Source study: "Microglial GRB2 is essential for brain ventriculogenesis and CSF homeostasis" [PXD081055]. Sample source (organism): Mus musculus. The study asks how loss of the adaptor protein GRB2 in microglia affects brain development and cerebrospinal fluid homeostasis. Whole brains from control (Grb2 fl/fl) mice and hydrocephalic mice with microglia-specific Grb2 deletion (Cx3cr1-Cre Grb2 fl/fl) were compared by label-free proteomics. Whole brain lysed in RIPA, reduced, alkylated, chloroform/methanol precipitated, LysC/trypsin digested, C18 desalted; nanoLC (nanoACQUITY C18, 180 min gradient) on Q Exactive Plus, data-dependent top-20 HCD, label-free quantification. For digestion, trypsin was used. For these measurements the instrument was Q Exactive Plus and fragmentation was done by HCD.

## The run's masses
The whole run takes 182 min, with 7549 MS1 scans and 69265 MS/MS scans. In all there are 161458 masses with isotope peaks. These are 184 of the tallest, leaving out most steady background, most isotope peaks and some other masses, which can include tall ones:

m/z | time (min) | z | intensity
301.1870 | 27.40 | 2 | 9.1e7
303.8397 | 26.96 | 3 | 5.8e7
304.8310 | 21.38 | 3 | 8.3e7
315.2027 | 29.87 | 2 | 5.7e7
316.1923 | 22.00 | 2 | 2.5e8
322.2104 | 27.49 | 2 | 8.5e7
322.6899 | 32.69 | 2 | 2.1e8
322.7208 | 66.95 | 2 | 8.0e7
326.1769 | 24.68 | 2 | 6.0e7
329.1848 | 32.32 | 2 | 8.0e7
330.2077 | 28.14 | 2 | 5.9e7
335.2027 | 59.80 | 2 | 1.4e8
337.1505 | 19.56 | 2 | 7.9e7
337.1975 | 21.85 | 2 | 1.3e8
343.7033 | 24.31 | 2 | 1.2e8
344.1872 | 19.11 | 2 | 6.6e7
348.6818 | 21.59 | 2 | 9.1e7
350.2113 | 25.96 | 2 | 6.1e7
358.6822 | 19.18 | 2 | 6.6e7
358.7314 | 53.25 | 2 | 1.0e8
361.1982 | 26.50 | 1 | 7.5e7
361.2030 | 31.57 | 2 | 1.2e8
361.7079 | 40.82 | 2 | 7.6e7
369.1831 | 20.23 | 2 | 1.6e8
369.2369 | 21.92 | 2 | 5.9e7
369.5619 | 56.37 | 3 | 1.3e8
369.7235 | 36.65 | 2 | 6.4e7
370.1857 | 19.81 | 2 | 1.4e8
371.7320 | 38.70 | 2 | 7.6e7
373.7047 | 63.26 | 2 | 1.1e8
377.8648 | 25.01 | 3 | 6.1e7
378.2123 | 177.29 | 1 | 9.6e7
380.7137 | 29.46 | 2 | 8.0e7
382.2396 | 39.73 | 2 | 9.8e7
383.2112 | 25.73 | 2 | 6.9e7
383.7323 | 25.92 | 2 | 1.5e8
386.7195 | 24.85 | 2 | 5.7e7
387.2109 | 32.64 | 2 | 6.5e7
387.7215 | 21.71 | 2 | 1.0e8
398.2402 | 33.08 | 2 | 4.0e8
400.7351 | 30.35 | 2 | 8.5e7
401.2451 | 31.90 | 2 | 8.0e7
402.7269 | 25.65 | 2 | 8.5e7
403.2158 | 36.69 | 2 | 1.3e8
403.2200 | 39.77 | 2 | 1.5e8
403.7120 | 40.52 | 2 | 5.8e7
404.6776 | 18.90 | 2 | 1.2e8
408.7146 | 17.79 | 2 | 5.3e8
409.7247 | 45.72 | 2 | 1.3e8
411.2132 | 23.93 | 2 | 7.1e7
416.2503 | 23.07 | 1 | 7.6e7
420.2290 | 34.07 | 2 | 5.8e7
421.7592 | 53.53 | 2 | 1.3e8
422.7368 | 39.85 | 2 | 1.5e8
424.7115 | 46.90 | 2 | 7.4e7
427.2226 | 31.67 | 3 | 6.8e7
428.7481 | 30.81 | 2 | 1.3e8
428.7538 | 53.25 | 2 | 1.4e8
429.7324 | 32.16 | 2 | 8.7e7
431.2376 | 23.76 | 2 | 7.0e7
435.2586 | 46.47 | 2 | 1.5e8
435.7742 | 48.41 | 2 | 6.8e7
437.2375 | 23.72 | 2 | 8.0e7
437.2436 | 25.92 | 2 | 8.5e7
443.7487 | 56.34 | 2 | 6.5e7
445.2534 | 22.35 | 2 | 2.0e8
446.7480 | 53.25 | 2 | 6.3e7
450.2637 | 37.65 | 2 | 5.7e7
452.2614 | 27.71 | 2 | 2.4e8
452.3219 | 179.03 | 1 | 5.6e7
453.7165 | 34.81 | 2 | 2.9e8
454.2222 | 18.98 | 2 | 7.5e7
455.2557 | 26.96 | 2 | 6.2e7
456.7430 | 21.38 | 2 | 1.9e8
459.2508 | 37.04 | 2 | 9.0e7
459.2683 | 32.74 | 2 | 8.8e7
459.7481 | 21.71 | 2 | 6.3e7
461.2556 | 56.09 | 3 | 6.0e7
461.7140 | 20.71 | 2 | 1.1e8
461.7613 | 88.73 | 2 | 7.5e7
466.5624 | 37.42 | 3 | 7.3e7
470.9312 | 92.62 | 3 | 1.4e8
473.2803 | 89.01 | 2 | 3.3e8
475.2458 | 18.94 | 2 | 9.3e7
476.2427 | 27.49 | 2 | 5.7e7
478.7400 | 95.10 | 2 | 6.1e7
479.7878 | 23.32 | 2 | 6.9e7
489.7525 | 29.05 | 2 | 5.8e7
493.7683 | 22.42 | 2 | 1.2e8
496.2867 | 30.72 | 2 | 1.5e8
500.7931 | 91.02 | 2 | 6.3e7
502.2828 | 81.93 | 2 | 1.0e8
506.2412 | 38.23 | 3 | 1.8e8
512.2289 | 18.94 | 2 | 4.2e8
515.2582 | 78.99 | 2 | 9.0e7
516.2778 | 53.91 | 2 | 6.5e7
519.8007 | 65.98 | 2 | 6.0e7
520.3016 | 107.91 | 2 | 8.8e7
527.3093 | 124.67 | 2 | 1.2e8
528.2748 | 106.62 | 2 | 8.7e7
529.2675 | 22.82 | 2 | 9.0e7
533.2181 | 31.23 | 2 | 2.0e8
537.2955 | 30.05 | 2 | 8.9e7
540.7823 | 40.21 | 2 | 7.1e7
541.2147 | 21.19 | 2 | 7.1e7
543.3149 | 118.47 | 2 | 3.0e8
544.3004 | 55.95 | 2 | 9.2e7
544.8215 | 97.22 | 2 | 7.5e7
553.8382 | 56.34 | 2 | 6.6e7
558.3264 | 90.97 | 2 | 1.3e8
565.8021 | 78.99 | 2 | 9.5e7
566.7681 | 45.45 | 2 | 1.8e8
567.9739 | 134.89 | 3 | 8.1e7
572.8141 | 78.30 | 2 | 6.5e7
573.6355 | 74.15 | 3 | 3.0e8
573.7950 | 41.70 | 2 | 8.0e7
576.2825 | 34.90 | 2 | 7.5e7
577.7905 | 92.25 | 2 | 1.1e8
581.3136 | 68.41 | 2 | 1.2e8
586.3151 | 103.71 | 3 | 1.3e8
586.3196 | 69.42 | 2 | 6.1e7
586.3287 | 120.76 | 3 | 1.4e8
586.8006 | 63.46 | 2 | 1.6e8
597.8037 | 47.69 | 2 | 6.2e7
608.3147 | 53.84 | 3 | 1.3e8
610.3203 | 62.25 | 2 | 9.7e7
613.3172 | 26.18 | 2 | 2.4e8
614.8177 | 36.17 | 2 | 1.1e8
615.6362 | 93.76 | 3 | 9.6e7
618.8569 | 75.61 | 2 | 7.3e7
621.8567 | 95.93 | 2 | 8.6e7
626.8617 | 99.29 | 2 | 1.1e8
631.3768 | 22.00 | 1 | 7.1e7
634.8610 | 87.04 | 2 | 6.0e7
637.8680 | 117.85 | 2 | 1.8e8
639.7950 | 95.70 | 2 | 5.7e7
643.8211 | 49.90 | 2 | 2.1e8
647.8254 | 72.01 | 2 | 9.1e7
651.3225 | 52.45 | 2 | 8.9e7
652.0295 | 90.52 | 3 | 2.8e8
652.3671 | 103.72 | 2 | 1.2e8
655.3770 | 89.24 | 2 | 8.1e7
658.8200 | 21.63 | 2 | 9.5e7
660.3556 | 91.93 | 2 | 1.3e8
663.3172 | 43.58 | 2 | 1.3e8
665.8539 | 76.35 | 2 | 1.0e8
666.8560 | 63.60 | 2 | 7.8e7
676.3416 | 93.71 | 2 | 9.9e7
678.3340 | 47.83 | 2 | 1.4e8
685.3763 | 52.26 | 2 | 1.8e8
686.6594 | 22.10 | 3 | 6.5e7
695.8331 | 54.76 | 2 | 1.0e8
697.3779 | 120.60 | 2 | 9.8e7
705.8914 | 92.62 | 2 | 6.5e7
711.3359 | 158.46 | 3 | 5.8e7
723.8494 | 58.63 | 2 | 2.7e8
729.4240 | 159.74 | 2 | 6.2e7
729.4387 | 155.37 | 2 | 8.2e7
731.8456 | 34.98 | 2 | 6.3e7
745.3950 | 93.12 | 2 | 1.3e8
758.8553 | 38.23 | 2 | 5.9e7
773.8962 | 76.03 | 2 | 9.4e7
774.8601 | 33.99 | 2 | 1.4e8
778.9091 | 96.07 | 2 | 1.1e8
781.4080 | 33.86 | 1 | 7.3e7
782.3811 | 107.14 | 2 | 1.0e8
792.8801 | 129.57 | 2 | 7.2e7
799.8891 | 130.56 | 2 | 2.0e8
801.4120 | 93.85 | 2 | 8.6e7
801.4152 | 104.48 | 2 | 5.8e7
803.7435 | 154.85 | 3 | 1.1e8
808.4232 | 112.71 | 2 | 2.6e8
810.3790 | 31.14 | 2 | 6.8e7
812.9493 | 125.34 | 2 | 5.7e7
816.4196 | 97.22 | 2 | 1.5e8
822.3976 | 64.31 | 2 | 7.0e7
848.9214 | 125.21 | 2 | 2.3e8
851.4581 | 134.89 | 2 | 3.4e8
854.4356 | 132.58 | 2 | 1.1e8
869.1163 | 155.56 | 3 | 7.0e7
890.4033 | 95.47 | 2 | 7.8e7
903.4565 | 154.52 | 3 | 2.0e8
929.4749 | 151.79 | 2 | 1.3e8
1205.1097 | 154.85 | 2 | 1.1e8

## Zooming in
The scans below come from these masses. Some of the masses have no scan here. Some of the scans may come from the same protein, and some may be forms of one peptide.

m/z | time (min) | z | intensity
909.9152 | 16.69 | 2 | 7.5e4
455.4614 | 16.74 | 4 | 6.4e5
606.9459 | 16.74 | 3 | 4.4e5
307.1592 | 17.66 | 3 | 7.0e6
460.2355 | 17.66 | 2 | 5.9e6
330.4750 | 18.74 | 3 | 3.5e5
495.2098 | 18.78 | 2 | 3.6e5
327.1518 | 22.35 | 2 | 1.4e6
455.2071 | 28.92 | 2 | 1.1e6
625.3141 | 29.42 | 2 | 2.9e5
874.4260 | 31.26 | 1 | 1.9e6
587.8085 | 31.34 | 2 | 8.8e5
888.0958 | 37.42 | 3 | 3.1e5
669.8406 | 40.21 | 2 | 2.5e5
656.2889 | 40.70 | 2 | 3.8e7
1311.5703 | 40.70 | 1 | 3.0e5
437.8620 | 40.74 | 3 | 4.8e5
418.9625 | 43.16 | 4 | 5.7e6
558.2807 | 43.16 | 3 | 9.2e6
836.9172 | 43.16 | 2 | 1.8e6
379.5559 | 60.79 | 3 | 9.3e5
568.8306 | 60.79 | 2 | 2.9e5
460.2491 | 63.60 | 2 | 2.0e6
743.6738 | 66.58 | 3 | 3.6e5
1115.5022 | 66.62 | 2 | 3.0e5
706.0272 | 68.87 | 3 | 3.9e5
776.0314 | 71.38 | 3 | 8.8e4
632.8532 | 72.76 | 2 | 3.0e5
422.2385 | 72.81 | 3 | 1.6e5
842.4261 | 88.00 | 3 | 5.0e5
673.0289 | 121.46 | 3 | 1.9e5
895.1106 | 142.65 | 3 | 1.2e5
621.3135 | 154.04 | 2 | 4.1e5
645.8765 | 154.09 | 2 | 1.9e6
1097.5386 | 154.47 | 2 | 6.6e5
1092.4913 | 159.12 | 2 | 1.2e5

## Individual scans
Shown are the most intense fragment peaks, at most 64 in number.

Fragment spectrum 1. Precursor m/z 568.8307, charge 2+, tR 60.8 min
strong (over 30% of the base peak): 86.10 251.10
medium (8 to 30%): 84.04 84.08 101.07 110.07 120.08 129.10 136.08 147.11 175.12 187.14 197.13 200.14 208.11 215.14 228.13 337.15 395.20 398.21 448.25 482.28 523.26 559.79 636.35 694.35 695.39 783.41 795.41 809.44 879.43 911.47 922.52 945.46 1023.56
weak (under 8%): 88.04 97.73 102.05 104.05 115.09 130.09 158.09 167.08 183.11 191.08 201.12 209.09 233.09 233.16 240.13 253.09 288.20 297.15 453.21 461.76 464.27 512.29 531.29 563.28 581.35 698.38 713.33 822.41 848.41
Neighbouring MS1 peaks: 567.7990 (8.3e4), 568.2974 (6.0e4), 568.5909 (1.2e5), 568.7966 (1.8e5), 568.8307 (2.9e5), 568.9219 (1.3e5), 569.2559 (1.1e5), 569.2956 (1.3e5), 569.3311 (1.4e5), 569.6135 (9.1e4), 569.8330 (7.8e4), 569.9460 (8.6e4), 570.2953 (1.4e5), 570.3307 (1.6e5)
Sequence: ITLNNVGHLR (confident, 99%)
Assigned peaks: 86.10 immonium L/I, 110.07 immonium H, 175.12 y1, 809.44 y7, 482.28 y4, 187.14 a2, 922.52 y8, 695.39 y6, 215.14 b2, 197.13 b2-H2O, 1023.56 y9, 464.27 y4-H2O, 288.20 y2, 581.35 y5, 461.76 y8^2, 158.09 y1-NH3, 512.29 y9^2
Apparently also in the isolation window: GSIGQYIQDR [z=2] - 531.29 y4, 694.35 y5, 822.41 y6, 879.43 y7

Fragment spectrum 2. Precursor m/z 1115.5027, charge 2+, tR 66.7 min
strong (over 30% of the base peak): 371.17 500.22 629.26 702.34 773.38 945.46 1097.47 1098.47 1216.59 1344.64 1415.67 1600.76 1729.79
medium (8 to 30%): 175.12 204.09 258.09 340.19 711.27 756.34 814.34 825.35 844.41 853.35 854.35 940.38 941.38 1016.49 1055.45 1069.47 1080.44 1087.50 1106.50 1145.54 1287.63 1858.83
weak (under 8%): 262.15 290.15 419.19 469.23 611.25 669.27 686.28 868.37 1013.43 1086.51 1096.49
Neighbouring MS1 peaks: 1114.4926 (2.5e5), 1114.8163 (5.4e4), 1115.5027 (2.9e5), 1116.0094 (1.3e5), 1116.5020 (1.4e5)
Sequence: C(cam)PLEEGQAGAAEATAAPSVEDR with an M+1 precursor (probable, 90%)
Assigned peaks: 702.34 y6, 1344.64 y14, 371.17 b3, 1415.67 y15, 773.38 y7, 1600.76 y17, 500.22 b4, 1216.59 y12, 945.46 y9, 629.26 b5, 1729.79 y18, 844.41 y8, 175.12 y1, 1145.54 y11, 1016.49 y10, 814.34 b7, 258.09 b2, 1858.83 y19, 1287.63 y13, 1106.50 p-NH3^2, 756.34 y7-NH3, 340.19 int PLE, 868.37 b8-NH3, 469.23 int PLEE, 419.19 y3, 1013.43 b10, 686.28 b6, 290.15 y2, 611.25 b5-H2O

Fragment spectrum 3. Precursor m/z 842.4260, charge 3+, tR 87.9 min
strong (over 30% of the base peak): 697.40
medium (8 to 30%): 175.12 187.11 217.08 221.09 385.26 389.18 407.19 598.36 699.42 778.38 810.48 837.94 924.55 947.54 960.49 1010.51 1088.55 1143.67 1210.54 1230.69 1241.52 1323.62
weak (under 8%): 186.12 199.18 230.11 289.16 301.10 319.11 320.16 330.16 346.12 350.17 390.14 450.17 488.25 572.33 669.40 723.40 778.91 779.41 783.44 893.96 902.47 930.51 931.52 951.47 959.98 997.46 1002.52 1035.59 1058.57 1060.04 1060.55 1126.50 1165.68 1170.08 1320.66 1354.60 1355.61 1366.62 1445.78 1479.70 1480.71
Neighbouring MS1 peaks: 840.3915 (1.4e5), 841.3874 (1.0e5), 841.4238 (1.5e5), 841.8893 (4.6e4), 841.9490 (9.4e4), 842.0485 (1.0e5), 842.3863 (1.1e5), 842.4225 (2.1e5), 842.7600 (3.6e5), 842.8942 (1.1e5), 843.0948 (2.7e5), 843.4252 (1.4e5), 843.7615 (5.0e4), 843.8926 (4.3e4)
Sequence: SVYGVTDETQSQSPVHIPSQPIR (confident, 99%)
Assigned peaks: 697.40 y6, 1010.51 y18^2, 1143.67 y10, 187.11 b2, 221.09 int YG, 810.48 y7, 217.08 int TD, 1230.69 y11, 947.54 y8, 1088.55 y20^2, 407.19 b4, 837.94 y15^2, 960.49 y17^2 iso1, 389.18 b4-H2O, 175.12 y1, 385.26 y3, 1445.78 y13, 723.40 y13^2, 902.47 y16^2, 1060.55 y19^2 iso1, 320.16 int VYG, 959.98 y17^2, 1170.08 y21^2, 951.47 y17-NH3^2, 778.91 y14-NH3^2, 931.52 y8-NH3 iso1, 930.51 y8-NH3, 346.12 int TDE, 893.96 y16-NH3^2, 572.33 y10^2, 1060.04 y19^2, 488.25 b5-H2O, 230.11 int TQ, 350.17 b3

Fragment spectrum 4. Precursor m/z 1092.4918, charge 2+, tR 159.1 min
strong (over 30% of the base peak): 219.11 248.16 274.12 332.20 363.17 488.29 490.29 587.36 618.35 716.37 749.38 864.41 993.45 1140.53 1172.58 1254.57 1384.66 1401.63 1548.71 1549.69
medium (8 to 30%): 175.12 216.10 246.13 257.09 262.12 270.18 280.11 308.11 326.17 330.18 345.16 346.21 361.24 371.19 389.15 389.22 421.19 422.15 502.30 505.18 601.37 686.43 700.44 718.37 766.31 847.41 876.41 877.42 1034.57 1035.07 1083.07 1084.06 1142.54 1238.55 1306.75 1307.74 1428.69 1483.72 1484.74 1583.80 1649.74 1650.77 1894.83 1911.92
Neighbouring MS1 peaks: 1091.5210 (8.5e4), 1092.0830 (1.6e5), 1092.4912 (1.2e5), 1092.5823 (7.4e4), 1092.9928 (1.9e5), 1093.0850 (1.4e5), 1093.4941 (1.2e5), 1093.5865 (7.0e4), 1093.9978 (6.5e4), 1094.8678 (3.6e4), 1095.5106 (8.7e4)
Sequence: LC(cam)FNTFFNFEDMQEITK (confident, 99%)
Assigned peaks: 274.12 b2, 1401.63 y11, 1254.57 y10, 993.45 y8, 1548.71 y12, 864.41 y7, 1140.53 y9, 749.38 y6, 363.17 int FNT, 490.29 y4, 248.16 y2, 618.35 y5, 345.16 int FNT-H2O, 421.19 b3, 246.13 a2, 766.31 b6-NH3, 1649.74 y13, 422.15 int C(cam)FN, 361.24 y3, 389.15 int MQE, 371.19 int QEI
Apparently also in the isolation window: AFLVGIVVPDPEVMPSWAQK [z=2] - 219.11 b2, 332.20 b3, 346.21 y3, 488.29 b5, 601.37 b6, 700.44 b7, 716.37 y6, 847.41 y7, 1172.58 y10, 1384.66 y12, 1483.72 y13

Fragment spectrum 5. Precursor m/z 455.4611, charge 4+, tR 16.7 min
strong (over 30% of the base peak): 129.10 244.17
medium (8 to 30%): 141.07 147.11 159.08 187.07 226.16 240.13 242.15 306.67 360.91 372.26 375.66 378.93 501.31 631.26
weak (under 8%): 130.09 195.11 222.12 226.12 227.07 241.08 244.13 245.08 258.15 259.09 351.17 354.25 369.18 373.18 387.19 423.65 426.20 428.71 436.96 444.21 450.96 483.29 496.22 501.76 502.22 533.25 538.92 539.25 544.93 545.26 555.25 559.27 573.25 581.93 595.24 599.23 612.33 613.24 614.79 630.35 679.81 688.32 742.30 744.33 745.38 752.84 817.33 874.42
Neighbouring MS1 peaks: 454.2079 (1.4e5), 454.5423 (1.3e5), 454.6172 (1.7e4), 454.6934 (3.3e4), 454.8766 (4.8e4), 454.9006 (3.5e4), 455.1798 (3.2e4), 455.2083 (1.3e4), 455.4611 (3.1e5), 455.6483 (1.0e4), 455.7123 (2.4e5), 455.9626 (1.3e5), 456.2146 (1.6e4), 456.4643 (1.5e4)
Sequence: GEKEEEDKEDEEKPK (confident, 99%)
Assigned peaks: 129.10 y1-H2O, 244.17 y2, 159.08 a2, 226.16 y2-H2O, 240.13 int EK-H2O, 242.15 y4-H2O^2, 501.31 y4, 147.11 y1, 306.67 y5-H2O^2, 187.07 b2, 372.26 y3, 130.09 y1-NH3, 874.42 y7, 545.26 a5, 595.24 b10^2, 444.21 b4, 745.38 y6, 573.25 b5, 373.18 y6^2, 501.76 y8^2, 426.20 b4-H2O, 630.35 y5, 559.27 y9^2, 428.71 y7-H2O^2, 544.93 y13^3, 502.22 y12^3, 369.18 int EKE-H2O, 688.32 y11^2, 259.09 int EE, 817.33 b7, 614.79 y10-H2O^2, 387.19 int EKE, 245.08 int ED, 744.33 y12-NH3^2, 241.08 int EE-H2O, 483.29 y4-H2O, 258.15 int EK, 612.33 y5-H2O, 227.07 int ED-H2O, 752.84 y12^2, 450.96 p-H2O^4, 354.25 y3-H2O, 679.81 y11-NH3^2, 244.13 int DK, 555.25 b5-H2O

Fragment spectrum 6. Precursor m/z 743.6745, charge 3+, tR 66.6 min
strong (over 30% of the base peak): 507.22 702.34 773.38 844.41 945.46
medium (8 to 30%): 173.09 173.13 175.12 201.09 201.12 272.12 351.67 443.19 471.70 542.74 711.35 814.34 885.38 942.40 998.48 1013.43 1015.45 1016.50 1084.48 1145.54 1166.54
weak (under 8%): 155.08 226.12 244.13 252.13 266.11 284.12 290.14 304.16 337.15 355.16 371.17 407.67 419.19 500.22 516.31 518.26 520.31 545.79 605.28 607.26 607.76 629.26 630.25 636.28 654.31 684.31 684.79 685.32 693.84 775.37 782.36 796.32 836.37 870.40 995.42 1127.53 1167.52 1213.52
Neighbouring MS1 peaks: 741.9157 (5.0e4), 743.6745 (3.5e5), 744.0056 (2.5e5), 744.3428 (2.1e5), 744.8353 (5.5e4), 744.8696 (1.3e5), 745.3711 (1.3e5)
Sequence: C(cam)PLEEGQAGAAEATAAPSVEDR (probable, 85%); else PC(cam)LEEGQAGAAEATAAPSVEDR (unlikely, 10%)
The peaks leave doubt about the order of one residue pair.
Assigned peaks (first sequence): 702.34 y6, 773.38 y7, 844.41 y8, 945.46 y9, 175.12 y1, 942.40 b9, 1013.43 b10, 201.09 int AE, 814.34 b7, 1016.50 y10, 351.67 y6^2, 1084.48 b11, 885.38 b8, 998.48 y10-H2O, 272.12 int AAE, 1145.54 y11, 173.09 int AT, 500.22 b4, 155.08 int AT-H2O, 371.17 b3, 290.14 y2, 1127.53 y11-H2O, 605.28 y5, 1213.52 b12, 685.32 y6-NH3, 244.13 int ATA, 995.42 b10-H2O, 226.12 int ATA-H2O, 419.19 y3, 796.32 b7-H2O, 518.26 y4, 654.31 int PLEEGQ, 629.26 b5

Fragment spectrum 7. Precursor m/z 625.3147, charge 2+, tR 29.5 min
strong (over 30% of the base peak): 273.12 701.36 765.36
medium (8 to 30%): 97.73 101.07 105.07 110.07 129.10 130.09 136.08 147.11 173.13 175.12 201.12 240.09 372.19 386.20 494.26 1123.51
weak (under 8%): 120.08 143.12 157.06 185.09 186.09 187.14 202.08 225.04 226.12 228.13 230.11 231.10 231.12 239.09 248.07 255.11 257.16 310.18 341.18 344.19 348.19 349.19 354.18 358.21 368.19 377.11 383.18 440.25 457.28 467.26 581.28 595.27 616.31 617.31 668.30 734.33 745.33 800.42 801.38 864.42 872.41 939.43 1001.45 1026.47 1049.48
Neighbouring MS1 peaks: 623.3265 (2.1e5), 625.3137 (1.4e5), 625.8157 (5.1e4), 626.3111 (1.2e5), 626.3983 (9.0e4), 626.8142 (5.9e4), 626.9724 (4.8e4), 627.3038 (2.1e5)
Sequence: LSGGAVPSASM(ox)TR (confident, 99%)
Assigned peaks: 765.36 y7, 701.36 y7-CH4SO, 273.12 int SGGA, 175.12 y1, 386.20 b5, 201.12 b2, 173.13 a2, 358.21 a5, 383.18 y7^2, 616.31 p-H2O^2, 202.08 int SGG, 467.26 b6-H2O, 864.42 y8, 186.09 int GGA, 228.13 int GAV, 800.42 y8-CH4SO, 368.19 b5-H2O, 668.30 y6

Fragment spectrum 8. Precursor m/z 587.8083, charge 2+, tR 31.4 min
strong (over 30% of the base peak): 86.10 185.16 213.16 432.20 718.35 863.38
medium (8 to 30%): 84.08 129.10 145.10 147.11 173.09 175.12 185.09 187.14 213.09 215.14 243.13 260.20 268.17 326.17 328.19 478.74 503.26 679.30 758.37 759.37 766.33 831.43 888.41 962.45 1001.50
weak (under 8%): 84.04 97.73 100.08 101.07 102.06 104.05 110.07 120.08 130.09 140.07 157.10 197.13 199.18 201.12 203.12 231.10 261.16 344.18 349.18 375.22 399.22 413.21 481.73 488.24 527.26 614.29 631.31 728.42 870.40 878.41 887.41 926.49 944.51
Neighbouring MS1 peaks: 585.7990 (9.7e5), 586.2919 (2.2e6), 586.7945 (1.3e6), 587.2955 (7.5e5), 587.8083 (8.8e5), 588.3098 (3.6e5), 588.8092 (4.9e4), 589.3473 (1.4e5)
Sequence: IVVPSSQDSSR (confident, 99%)
Assigned peaks: 86.10 immonium L/I, 863.38 y8, 213.16 b2, 432.20 y8^2, 185.16 a2, 962.45 y9, 766.33 y7, 175.12 y1, 185.09 int PS, 679.30 y6, 349.18 y3, 157.10 int PS-CO, 84.04 immonium Q-NH3, 197.13 int VP, 481.73 y9^2, 101.07 immonium Q

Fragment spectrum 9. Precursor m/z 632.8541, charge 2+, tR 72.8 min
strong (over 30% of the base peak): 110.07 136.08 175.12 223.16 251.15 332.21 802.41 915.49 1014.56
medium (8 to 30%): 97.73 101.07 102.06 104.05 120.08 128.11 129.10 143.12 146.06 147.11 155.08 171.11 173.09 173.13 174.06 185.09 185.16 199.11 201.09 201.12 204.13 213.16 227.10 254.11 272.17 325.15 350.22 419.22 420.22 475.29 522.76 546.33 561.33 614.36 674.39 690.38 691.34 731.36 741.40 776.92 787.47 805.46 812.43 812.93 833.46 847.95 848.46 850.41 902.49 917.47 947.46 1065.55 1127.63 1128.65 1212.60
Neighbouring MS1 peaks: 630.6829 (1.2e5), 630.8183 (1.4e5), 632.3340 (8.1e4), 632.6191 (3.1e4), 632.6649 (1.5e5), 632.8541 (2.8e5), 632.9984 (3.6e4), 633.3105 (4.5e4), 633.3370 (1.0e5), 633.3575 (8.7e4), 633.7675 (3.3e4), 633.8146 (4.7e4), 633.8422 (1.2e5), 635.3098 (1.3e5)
Sequence: HLVIAQELADR (confident, 99%)
Assigned peaks: 251.15 b2, 1014.56 y9, 110.07 immonium H, 223.16 a2, 175.12 y1, 915.49 y8, 802.41 y7, 332.21 b3-H2O, 350.22 b3, 102.06 immonium E, 185.16 int LV-CO, 213.16 int LV, 731.36 y6, 101.07 immonium Q
Apparently also in the isolation window: VTYDIQASLQK [z=2] - 147.11 y1, 201.12 b2, 475.29 y4, 546.33 y5, 674.39 y6, 787.47 y7, 902.49 y8, 1065.55 y9

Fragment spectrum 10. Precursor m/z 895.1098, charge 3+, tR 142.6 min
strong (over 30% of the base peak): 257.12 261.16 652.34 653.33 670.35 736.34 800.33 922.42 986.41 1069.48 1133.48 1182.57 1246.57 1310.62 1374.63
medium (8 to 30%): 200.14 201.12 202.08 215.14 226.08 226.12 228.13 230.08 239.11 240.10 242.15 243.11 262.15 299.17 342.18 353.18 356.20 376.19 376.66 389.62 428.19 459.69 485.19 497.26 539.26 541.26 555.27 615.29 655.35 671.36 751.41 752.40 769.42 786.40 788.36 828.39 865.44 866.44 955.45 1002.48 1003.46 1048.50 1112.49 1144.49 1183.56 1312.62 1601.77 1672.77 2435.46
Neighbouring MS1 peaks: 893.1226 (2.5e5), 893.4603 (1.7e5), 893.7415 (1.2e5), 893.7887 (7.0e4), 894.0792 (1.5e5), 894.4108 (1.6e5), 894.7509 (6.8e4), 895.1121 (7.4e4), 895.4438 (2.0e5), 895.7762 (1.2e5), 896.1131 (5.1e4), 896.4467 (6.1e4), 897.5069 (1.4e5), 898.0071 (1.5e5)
Sequence: QQISNVVNQANLQLFWNM(ox)YNSR (confident, 99%)
Assigned peaks: 1069.48 y8-CH4SO, 986.41 y7, 1133.48 y8, 653.33 b6-NH3, 1182.57 y9-CH4SO, 800.33 y6, 922.42 y7-CH4SO, 736.34 y6-CH4SO, 1246.57 y9, 1310.62 y10-CH4SO, 670.35 b6, 1374.63 y10, 257.12 b2, 261.16 int LF, 652.34 b6-H2O, 262.15 y2, 353.18 b3-NH3, 1048.50 y17-NH3^2, 751.41 b7-H2O, 228.13 int NL, 376.19 y3, 769.42 b7, 243.11 int NQ, 752.40 b7-NH3, 240.10 b2-NH3, 239.11 b2-H2O, 202.08 int SN, 1601.77 y12, 200.14 int NL-CO, 866.44 b8-NH3, 539.26 y4, 865.44 b8-H2O, 242.15 int QI, 356.20 int NLQ, 828.39 y13-NH3^2, 1672.77 y13, 485.19 y7-NH3^2, 428.19 int NQAN, 201.12 int IS, 299.17 int ANL, 342.18 int VNQ

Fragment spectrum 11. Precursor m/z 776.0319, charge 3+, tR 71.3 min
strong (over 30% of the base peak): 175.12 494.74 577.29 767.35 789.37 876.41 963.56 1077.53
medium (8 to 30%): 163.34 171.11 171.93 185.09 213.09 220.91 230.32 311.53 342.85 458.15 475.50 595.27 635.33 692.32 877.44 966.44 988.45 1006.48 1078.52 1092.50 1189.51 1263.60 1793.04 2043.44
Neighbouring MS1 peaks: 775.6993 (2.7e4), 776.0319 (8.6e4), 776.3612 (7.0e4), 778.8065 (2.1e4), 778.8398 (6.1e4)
Sequence: GLPNGPAHAFSSPSESPDSTVDR with an M+1 precursor (probable, 85%)
Assigned peaks: 789.37 y7, 876.41 y8, 577.29 y5, 175.12 y1, 1092.50 y10, 185.09 int SP, 595.27 y11^2, 692.32 y6, 213.09 int PD, 171.11 b2

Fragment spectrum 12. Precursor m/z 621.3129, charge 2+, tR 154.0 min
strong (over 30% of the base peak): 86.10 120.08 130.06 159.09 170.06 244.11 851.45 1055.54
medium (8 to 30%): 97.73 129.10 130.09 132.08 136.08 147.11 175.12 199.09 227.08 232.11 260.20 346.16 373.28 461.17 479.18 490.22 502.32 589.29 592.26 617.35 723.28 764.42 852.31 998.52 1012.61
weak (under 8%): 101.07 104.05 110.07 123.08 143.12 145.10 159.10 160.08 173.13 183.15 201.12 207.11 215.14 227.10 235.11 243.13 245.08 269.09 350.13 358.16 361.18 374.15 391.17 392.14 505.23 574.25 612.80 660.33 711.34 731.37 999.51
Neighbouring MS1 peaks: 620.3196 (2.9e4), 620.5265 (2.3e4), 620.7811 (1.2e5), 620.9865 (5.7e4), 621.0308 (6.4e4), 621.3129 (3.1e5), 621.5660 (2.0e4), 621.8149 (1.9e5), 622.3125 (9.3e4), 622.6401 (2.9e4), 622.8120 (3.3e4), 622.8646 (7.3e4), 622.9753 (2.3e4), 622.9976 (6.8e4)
Sequence: WGFSFDEILK (confident, 99%)
Assigned peaks: 159.09 immonium W, 86.10 immonium L/I, 120.08 immonium F, 851.45 y7, 1055.54 y9, 244.11 b2, 147.11 y1, 129.10 y1-H2O, 260.20 y2, 998.52 y8, 764.42 y6, 617.35 y5, 130.09 y1-NH3, 479.18 int SFDE, 373.28 y3, 502.32 y4, 505.23 int FDEI, 392.14 int FDE, 358.16 int DEI, 612.80 p-NH3^2, 350.13 int SFD, 245.08 int DE, 243.13 int EI, 391.17 b3, 235.11 int FS, 207.11 int FS-CO, 215.14 int EI-CO

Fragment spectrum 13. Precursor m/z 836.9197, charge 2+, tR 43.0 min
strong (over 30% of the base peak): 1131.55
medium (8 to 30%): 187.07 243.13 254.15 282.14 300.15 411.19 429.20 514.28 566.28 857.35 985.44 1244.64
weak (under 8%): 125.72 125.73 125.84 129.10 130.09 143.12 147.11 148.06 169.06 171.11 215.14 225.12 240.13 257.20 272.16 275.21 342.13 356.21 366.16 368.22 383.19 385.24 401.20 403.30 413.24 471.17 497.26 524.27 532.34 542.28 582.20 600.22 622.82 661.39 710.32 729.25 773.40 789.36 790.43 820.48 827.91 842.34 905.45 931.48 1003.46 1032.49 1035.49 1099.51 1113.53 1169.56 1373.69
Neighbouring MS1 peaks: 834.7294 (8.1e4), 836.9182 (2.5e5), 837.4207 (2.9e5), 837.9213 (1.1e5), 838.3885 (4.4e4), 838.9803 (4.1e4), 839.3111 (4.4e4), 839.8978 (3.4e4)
Sequence: EGLELPEDEEEKKK (confident, 99%)
Assigned peaks: 1131.55 y9, 429.20 b4, 411.19 b4-H2O, 243.13 int LE, 187.07 b2, 300.15 b3, 566.28 y9^2, 282.14 b3-H2O, 1244.64 y10, 514.28 a5, 129.10 y1-H2O, 827.91 p-H2O^2, 622.82 y10^2, 1113.53 y9-H2O, 729.25 int PEDEEE, 403.30 y3, 790.43 y6, 905.45 y7, 1373.69 y11, 542.28 b5, 171.11 int GL, 275.21 y2, 215.14 int LE-CO, 147.11 y1, 661.39 y5, 401.20 a4, 600.22 int PEDEE, 130.09 y1-NH3, 272.16 a3, 356.21 int LEL, 471.17 int PEDE, 257.20 y2-H2O, 532.34 y4, 524.27 b5-H2O, 773.40 y6-NH3, 143.12 int GL-CO, 342.13 int PED, 169.06 b2-H2O, 225.12 int LE-H2O, 413.24 int GLEL

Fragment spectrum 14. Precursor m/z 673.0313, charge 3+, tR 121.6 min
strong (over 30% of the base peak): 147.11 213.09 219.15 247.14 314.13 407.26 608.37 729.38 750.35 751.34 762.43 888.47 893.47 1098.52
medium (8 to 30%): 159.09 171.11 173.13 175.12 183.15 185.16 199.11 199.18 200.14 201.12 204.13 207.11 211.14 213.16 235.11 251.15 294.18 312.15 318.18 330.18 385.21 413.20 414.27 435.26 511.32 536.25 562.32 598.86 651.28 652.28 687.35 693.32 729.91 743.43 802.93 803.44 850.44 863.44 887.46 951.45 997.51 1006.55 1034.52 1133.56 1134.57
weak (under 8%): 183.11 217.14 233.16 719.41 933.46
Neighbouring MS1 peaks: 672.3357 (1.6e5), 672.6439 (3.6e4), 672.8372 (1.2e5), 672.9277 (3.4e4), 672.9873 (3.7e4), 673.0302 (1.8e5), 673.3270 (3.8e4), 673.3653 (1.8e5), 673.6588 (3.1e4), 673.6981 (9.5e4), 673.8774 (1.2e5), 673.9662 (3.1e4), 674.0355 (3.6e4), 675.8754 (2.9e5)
Sequence: TPDVFSSSPLHLQPPPLGK (confident, 99%)
Assigned peaks: 608.37 y6, 147.11 y1, 314.13 b3, 204.13 y2, 199.11 b2, 598.86 y11^2, 385.21 a4, 413.20 b4, 511.32 y5, 171.11 a2, 414.27 y4, 719.41 y7-NH3

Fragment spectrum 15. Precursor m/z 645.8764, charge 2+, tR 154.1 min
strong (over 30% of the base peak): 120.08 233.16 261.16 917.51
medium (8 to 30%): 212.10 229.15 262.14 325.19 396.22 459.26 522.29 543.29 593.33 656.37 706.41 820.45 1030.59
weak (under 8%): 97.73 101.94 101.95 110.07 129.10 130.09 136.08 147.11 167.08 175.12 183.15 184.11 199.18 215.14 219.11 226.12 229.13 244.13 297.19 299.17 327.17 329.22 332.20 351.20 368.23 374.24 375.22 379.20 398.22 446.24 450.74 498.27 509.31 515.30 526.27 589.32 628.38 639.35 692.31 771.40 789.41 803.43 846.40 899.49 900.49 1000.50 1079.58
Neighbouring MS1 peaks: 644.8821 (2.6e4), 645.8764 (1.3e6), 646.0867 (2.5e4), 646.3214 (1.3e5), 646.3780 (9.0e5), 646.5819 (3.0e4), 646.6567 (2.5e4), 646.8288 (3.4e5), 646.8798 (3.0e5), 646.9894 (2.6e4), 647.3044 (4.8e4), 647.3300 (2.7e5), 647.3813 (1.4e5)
Sequence: FLIPNLAFIDK (confident, 99%)
Assigned peaks: 233.16 a2, 261.16 b2, 917.51 y8, 120.08 immonium F, 543.29 int PNLAF, 459.26 y8^2, 325.19 int IPN, 396.22 int PNLA, 522.29 y4, 212.10 int PN, 593.33 y5, 656.37 int PNLAFI, 1030.59 y9, 820.45 y7, 706.41 y6, 262.14 y2, 375.22 y3, 147.11 y1, 129.10 y1-H2O, 130.09 y1-NH3, 332.20 int LAF, 900.49 b8-NH3 iso1, 450.74 y8-NH3^2, 899.49 b8-NH3, 803.43 y7-NH3, 299.17 int NLA, 446.24 int NLAF, 184.11 int PN-CO, 244.13 y2-H2O, 374.24 b3, 219.11 int AF

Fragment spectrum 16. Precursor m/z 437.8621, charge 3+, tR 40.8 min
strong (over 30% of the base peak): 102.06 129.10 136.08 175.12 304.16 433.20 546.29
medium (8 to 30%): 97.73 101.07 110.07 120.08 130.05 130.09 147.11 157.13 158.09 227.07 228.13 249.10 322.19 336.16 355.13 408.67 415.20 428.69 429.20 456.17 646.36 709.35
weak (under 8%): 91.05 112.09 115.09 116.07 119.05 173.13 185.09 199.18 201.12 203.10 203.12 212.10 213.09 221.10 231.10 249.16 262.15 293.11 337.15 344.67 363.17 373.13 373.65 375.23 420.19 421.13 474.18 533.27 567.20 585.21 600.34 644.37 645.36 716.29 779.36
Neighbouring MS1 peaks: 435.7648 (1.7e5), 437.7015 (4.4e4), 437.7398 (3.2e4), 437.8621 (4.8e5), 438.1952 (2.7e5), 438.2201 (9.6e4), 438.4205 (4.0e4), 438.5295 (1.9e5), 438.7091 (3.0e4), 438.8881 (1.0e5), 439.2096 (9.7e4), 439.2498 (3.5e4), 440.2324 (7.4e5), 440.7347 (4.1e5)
Sequence: EDQTEYLEER (confident, 99%)
Assigned peaks: 136.08 immonium Y, 433.20 y3, 175.12 y1, 546.29 y4, 304.16 y2, 102.06 a1, 709.35 y5, 101.07 immonium Q, 158.09 y1-NH3, 456.17 b4-H2O, 355.13 b3-H2O, 415.20 y3-H2O, 227.07 b2-H2O, 213.09 int TE-H2O, 231.10 int TE, 373.13 b3, 585.21 b5-H2O, 112.09 immonium R-NH3, 474.18 b4, 293.11 int EY, 203.10 int TE-CO

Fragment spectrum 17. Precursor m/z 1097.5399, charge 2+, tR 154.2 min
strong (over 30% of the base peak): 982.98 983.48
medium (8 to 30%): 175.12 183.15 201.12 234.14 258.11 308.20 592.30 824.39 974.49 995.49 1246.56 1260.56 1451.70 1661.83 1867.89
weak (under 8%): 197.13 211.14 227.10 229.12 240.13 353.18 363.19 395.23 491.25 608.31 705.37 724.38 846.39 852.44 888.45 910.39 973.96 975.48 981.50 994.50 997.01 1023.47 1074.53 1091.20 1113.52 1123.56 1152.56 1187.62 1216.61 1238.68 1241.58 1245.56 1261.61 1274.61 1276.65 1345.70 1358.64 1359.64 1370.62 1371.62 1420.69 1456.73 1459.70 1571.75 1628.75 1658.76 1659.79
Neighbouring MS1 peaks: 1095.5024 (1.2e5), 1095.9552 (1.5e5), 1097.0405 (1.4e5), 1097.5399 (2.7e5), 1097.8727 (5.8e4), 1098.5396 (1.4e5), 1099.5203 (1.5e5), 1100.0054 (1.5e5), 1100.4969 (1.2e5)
Sequence: DLPPLSSLEMEEFLTQESK with an M+1 precursor (confident, 99%)
Assigned peaks: 983.48 y17^2 iso1, 982.98 y17^2, 308.20 int LPP, 234.14 y2, 201.12 a2, 592.30 y5, 1867.89 y16, 1241.58 y10, 973.96 y17-H2O^2, 852.44 y7, 1371.62 y11 iso1, 491.25 y4, 981.50 y8, 363.19 y3, 1370.62 y11, 705.37 y6, 229.12 b2, 395.23 int PPLS

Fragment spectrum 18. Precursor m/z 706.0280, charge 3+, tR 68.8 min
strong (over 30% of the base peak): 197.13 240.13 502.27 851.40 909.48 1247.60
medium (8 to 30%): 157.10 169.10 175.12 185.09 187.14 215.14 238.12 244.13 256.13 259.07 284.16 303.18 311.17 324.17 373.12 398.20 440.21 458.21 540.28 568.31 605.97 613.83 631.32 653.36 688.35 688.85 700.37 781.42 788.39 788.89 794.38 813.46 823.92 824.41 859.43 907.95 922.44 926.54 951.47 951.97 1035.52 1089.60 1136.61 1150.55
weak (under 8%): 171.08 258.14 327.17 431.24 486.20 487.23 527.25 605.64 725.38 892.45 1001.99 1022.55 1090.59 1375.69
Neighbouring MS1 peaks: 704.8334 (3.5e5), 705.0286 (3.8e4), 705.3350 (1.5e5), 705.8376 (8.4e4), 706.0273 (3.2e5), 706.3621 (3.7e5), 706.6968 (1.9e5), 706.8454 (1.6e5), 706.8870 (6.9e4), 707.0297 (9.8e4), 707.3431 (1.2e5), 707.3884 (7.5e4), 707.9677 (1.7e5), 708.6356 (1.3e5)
Sequence: LTSPAAAEKPDLAGYEAQGAR (confident, 99%)
Assigned peaks: 1247.60 y12, 851.40 y8, 197.13 b2-H2O, 240.13 int PAA, 502.27 y5, 631.32 y6, 922.44 y9, 859.43 y17^2, 1035.52 y10, 907.95 y18^2, 187.14 a2, 238.12 int SPA-H2O, 823.92 y16^2, 951.97 y19^2 iso1, 284.16 b3-H2O, 794.38 y7, 169.10 int PA, 175.12 y1, 215.14 b2, 256.13 int SPA, 185.09 int SP, 951.47 y19^2, 440.21 int PAAAE, 688.85 y13^2 iso1, 311.17 int PAAA, 303.18 y3, 688.35 y13^2, 157.10 int SP-CO, 788.39 y15^2, 1150.55 y11, 605.97 y18^3 iso1, 568.31 int PAAAEK, 1375.69 y13, 431.24 y4, 1001.99 y20^2, 605.64 y18^3, 327.17 int SPAA, 258.14 int EK

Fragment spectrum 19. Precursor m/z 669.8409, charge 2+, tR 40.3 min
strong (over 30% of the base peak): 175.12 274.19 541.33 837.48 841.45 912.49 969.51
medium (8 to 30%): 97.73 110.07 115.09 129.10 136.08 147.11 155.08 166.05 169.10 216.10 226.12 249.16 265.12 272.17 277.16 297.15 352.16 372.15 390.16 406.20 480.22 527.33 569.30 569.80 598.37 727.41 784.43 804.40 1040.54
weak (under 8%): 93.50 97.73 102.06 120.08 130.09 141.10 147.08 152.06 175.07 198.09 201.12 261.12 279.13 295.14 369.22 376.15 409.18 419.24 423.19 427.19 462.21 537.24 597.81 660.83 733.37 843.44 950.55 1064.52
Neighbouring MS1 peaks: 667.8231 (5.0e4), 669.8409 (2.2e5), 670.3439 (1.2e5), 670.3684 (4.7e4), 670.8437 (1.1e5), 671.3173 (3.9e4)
Sequence: GSGPAGAGGEAPAALR (confident, 99%)
Assigned peaks: 841.45 y9, 969.51 y11, 912.49 y10, 175.12 y1, 527.33 y5, 352.16 b5-H2O, 480.22 b7-H2O, 598.37 y6, 784.43 y8, 1040.54 y12, 226.12 int GPA, 569.80 y13^2 iso1, 727.41 y7, 569.30 y13^2, 297.15 int PAGA, 660.83 p-H2O^2, 409.18 b6-H2O, 597.81 y14^2, 537.24 b8-H2O, 102.06 immonium E, 427.19 b6

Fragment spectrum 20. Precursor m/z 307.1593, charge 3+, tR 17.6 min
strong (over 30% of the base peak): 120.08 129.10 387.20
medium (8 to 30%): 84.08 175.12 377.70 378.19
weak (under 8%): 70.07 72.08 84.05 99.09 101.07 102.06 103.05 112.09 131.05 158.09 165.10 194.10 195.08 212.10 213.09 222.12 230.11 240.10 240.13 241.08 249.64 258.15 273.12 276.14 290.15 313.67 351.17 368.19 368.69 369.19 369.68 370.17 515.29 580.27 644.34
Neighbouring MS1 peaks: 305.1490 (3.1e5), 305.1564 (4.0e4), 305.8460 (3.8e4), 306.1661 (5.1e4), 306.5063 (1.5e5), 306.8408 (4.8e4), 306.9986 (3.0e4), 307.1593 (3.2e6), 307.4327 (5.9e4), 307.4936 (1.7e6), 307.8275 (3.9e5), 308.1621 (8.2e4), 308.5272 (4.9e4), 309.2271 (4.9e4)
Sequence: FQEKPDR (confident, 99%)
Assigned peaks: 120.08 immonium F, 387.20 y3, 378.19 y6-NH3^2, 175.12 y1, 377.70 y6-H2O^2, 84.08 immonium K-NH3, 70.07 immonium P, 515.29 y4, 290.15 y2, 313.67 y5-H2O^2, 84.05 immonium E-H2O, 258.15 y4^2, 369.19 y3-H2O, 194.10 y3^2, 370.17 y3-NH3, 249.64 y4-NH3^2, 213.09 int PD, 112.09 immonium R-NH3, 101.07 immonium Q, 276.14 b2, 273.12 y2-NH3, 102.06 immonium E, 158.09 y1-NH3, 644.34 y5

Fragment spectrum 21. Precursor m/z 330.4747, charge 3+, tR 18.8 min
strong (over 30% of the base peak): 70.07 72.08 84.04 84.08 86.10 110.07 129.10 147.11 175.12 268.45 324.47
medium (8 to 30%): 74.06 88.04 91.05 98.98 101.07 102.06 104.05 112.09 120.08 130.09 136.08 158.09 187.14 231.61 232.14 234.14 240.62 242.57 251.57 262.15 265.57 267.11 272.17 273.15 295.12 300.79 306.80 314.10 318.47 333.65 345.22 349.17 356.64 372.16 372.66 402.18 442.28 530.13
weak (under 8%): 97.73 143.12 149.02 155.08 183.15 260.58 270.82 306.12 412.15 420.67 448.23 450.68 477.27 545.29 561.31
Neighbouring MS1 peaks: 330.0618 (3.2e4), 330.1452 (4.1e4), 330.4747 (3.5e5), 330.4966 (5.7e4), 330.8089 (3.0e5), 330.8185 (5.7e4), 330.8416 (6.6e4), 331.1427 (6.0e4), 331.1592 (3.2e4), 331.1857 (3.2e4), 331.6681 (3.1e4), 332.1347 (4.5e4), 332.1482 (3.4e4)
Sequence: ADHGEPIGR and a calcium ion in place of two protons (+37.947 Da), position not fixed by the fragments (probable, 90%)
Assigned peaks: 70.07 immonium P, 86.10 immonium L/I, 324.47 p-H2O^3, 268.45 y7^3, 175.12 y1, 110.07 immonium H, 232.14 y2, 345.22 y3, 88.04 immonium D, 442.28 y4, 402.18 y7^2, 314.10 b6-H2O^2, 333.65 y6^2, 112.09 immonium R-NH3, 158.09 y1-NH3, 530.13 b5-H2O, 265.57 b5-H2O^2, 306.80 y8^3, 450.68 y8-H2O^2, 306.12 b3-H2O

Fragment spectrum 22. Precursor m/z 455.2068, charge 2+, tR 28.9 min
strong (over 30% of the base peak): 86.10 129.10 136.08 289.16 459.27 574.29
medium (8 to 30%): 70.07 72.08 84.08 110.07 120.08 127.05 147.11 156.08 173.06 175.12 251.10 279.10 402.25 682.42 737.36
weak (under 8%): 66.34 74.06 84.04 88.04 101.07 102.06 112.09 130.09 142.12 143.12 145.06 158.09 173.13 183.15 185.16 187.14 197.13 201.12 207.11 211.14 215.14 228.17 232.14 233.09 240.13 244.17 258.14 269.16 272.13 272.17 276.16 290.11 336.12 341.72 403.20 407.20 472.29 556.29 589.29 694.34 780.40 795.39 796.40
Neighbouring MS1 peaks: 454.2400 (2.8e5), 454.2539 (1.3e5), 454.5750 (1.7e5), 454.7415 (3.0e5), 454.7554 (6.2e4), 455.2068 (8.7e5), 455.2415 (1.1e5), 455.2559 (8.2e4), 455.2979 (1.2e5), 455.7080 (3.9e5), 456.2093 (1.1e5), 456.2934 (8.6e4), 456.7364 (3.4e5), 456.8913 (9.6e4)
Sequence: GDYDGIGGR (confident, 99%)
Assigned peaks: 136.08 immonium Y, 459.27 y5, 86.10 immonium L/I, 574.29 y6, 289.16 y3, 175.12 y1, 251.10 int DY-CO, 279.10 int DY, 737.36 y7, 173.06 b2, 402.25 y4, 145.06 a2, 272.13 y3-NH3, 158.09 y1-NH3, 336.12 b3, 556.29 y6-H2O, 88.04 immonium D, 232.14 y2, 112.09 immonium R-NH3

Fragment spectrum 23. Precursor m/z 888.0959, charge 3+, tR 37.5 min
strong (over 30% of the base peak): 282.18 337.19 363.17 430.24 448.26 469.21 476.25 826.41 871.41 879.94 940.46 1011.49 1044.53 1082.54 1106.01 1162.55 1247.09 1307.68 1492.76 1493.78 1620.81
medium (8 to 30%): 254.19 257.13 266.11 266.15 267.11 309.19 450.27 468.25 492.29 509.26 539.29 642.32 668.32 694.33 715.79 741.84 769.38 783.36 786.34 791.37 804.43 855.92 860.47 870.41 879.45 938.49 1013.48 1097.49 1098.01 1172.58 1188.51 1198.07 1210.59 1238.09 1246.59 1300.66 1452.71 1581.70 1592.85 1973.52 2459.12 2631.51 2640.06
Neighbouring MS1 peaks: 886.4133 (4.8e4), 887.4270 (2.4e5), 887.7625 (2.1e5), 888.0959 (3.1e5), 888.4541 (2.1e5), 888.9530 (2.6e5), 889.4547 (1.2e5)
Sequence: unassigned

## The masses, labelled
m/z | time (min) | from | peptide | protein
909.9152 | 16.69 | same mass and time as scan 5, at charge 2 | GEKEEEDKEDEEKPK | Hsp90ab1
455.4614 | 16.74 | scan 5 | GEKEEEDKEDEEKPK | Hsp90ab1
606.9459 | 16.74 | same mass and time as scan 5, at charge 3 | GEKEEEDKEDEEKPK | Hsp90ab1
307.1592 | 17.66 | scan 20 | FQEKPDR | Scrn1
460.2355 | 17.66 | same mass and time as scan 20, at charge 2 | FQEKPDR | Scrn1
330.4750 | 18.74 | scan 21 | ADHGEPIGR plus a calcium ion in place of two protons (+37.947 Da), site not determined | Hsp90ab1
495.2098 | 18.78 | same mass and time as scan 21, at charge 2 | ADHGEPIGR with a calcium ion in place of two protons (+37.947 Da); the site is not settled | Hsp90ab1
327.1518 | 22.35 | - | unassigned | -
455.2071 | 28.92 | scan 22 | GDYDGIGGR | Ddx3x
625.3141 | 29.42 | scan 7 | LSGGAVPSASM(ox)TR | Ndrg4
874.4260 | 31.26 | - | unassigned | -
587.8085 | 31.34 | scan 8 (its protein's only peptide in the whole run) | IVVPSSQDSSR | Ankrd50 (rests on one peptide)
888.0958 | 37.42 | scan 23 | unassigned | -
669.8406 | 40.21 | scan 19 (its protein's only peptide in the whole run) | GSGPAGAGGEAPAALR | Exosc6 (rests on one peptide)
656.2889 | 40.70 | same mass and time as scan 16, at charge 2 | EDQTEYLEER | Hsp90ab1 (or a close relative)
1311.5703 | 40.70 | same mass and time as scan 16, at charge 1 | EDQTEYLEER | Hsp90ab1 (or a close relative)
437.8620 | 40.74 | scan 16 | EDQTEYLEER | Hsp90ab1 (or a close relative)
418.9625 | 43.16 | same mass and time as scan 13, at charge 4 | EGLELPEDEEEKKK | Hsp90ab1 (or a close relative)
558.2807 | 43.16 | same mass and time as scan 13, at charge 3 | EGLELPEDEEEKKK | Hsp90ab1 (or a close relative)
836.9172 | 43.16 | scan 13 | EGLELPEDEEEKKK | Hsp90ab1 (or a close relative)
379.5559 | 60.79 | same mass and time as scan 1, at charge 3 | ITLNNVGHLR | Gpsm1
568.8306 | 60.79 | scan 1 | ITLNNVGHLR | Gpsm1
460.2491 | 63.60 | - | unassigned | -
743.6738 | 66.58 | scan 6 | C(cam)PLEEGQAGAAEATAAPSVEDR | Gpsm1
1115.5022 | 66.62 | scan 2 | C(cam)PLEEGQAGAAEATAAPSVEDR with an M+1 precursor | Gpsm1
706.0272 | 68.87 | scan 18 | LTSPAAAEKPDLAGYEAQGAR | Gpsm1
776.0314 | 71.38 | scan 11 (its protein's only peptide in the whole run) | GLPNGPAHAFSSPSESPDSTVDR with an M+1 precursor | Ankrd50 (rests on one peptide)
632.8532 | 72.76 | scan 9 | HLVIAQELADR | Gpsm1
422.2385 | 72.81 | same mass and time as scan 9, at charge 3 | HLVIAQELADR | Gpsm1
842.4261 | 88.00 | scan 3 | SVYGVTDETQSQSPVHIPSQPIR | Rgs6
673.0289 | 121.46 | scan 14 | TPDVFSSSPLHLQPPPLGK | Sos1
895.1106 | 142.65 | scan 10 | QQISNVVNQANLQLFWNM(ox)YNSR | Ndrg4
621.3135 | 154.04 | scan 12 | WGFSFDEILK | Rgs6
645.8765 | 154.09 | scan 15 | FLIPNLAFIDK | Nipsnap3b
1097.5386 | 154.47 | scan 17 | DLPPLSSLEMEEFLTQESK with an M+1 precursor | Plxnc1
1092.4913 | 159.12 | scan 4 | LC(cam)FNTFFNFEDMQEITK | Ndrg4

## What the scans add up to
- Scans 1, 2, 6, 9 and 18: 4 peptides of G-protein-signaling modulator 1 (Gpsm1, Q6IR34). These scans cover residues 312-322, 382-402, 513-534 and 576-585 of its 673 residues.
- Scans 3 and 12: 2 peptides of Regulator of G-protein signaling 6 (Rgs6, Q9Z2H2). These scans cover residues 232-254 and 333-342 of its 472 residues.
- Scans 4, 7 and 10: 3 peptides of Protein NDRG4 (Ndrg4, Q8BTG7). These scans cover residues 45-61, 187-208 and 297-309 of its 352 residues.
- Scans 5, 13, 16 and 21: 4 peptides of Heat shock protein HSP 90-beta (Hsp90ab1, P11499). These scans cover residues 169-177, 187-196, 235-249 and 539-552 of its 724 residues. 2 of the peptides could also come from a close relative.
- Scans 8 and 11: 2 peptides of Ankyrin repeat domain 50 (Ankrd50, F7BE84). These scans cover residues 1115-1137 and 1292-1302 of its 1390 residues.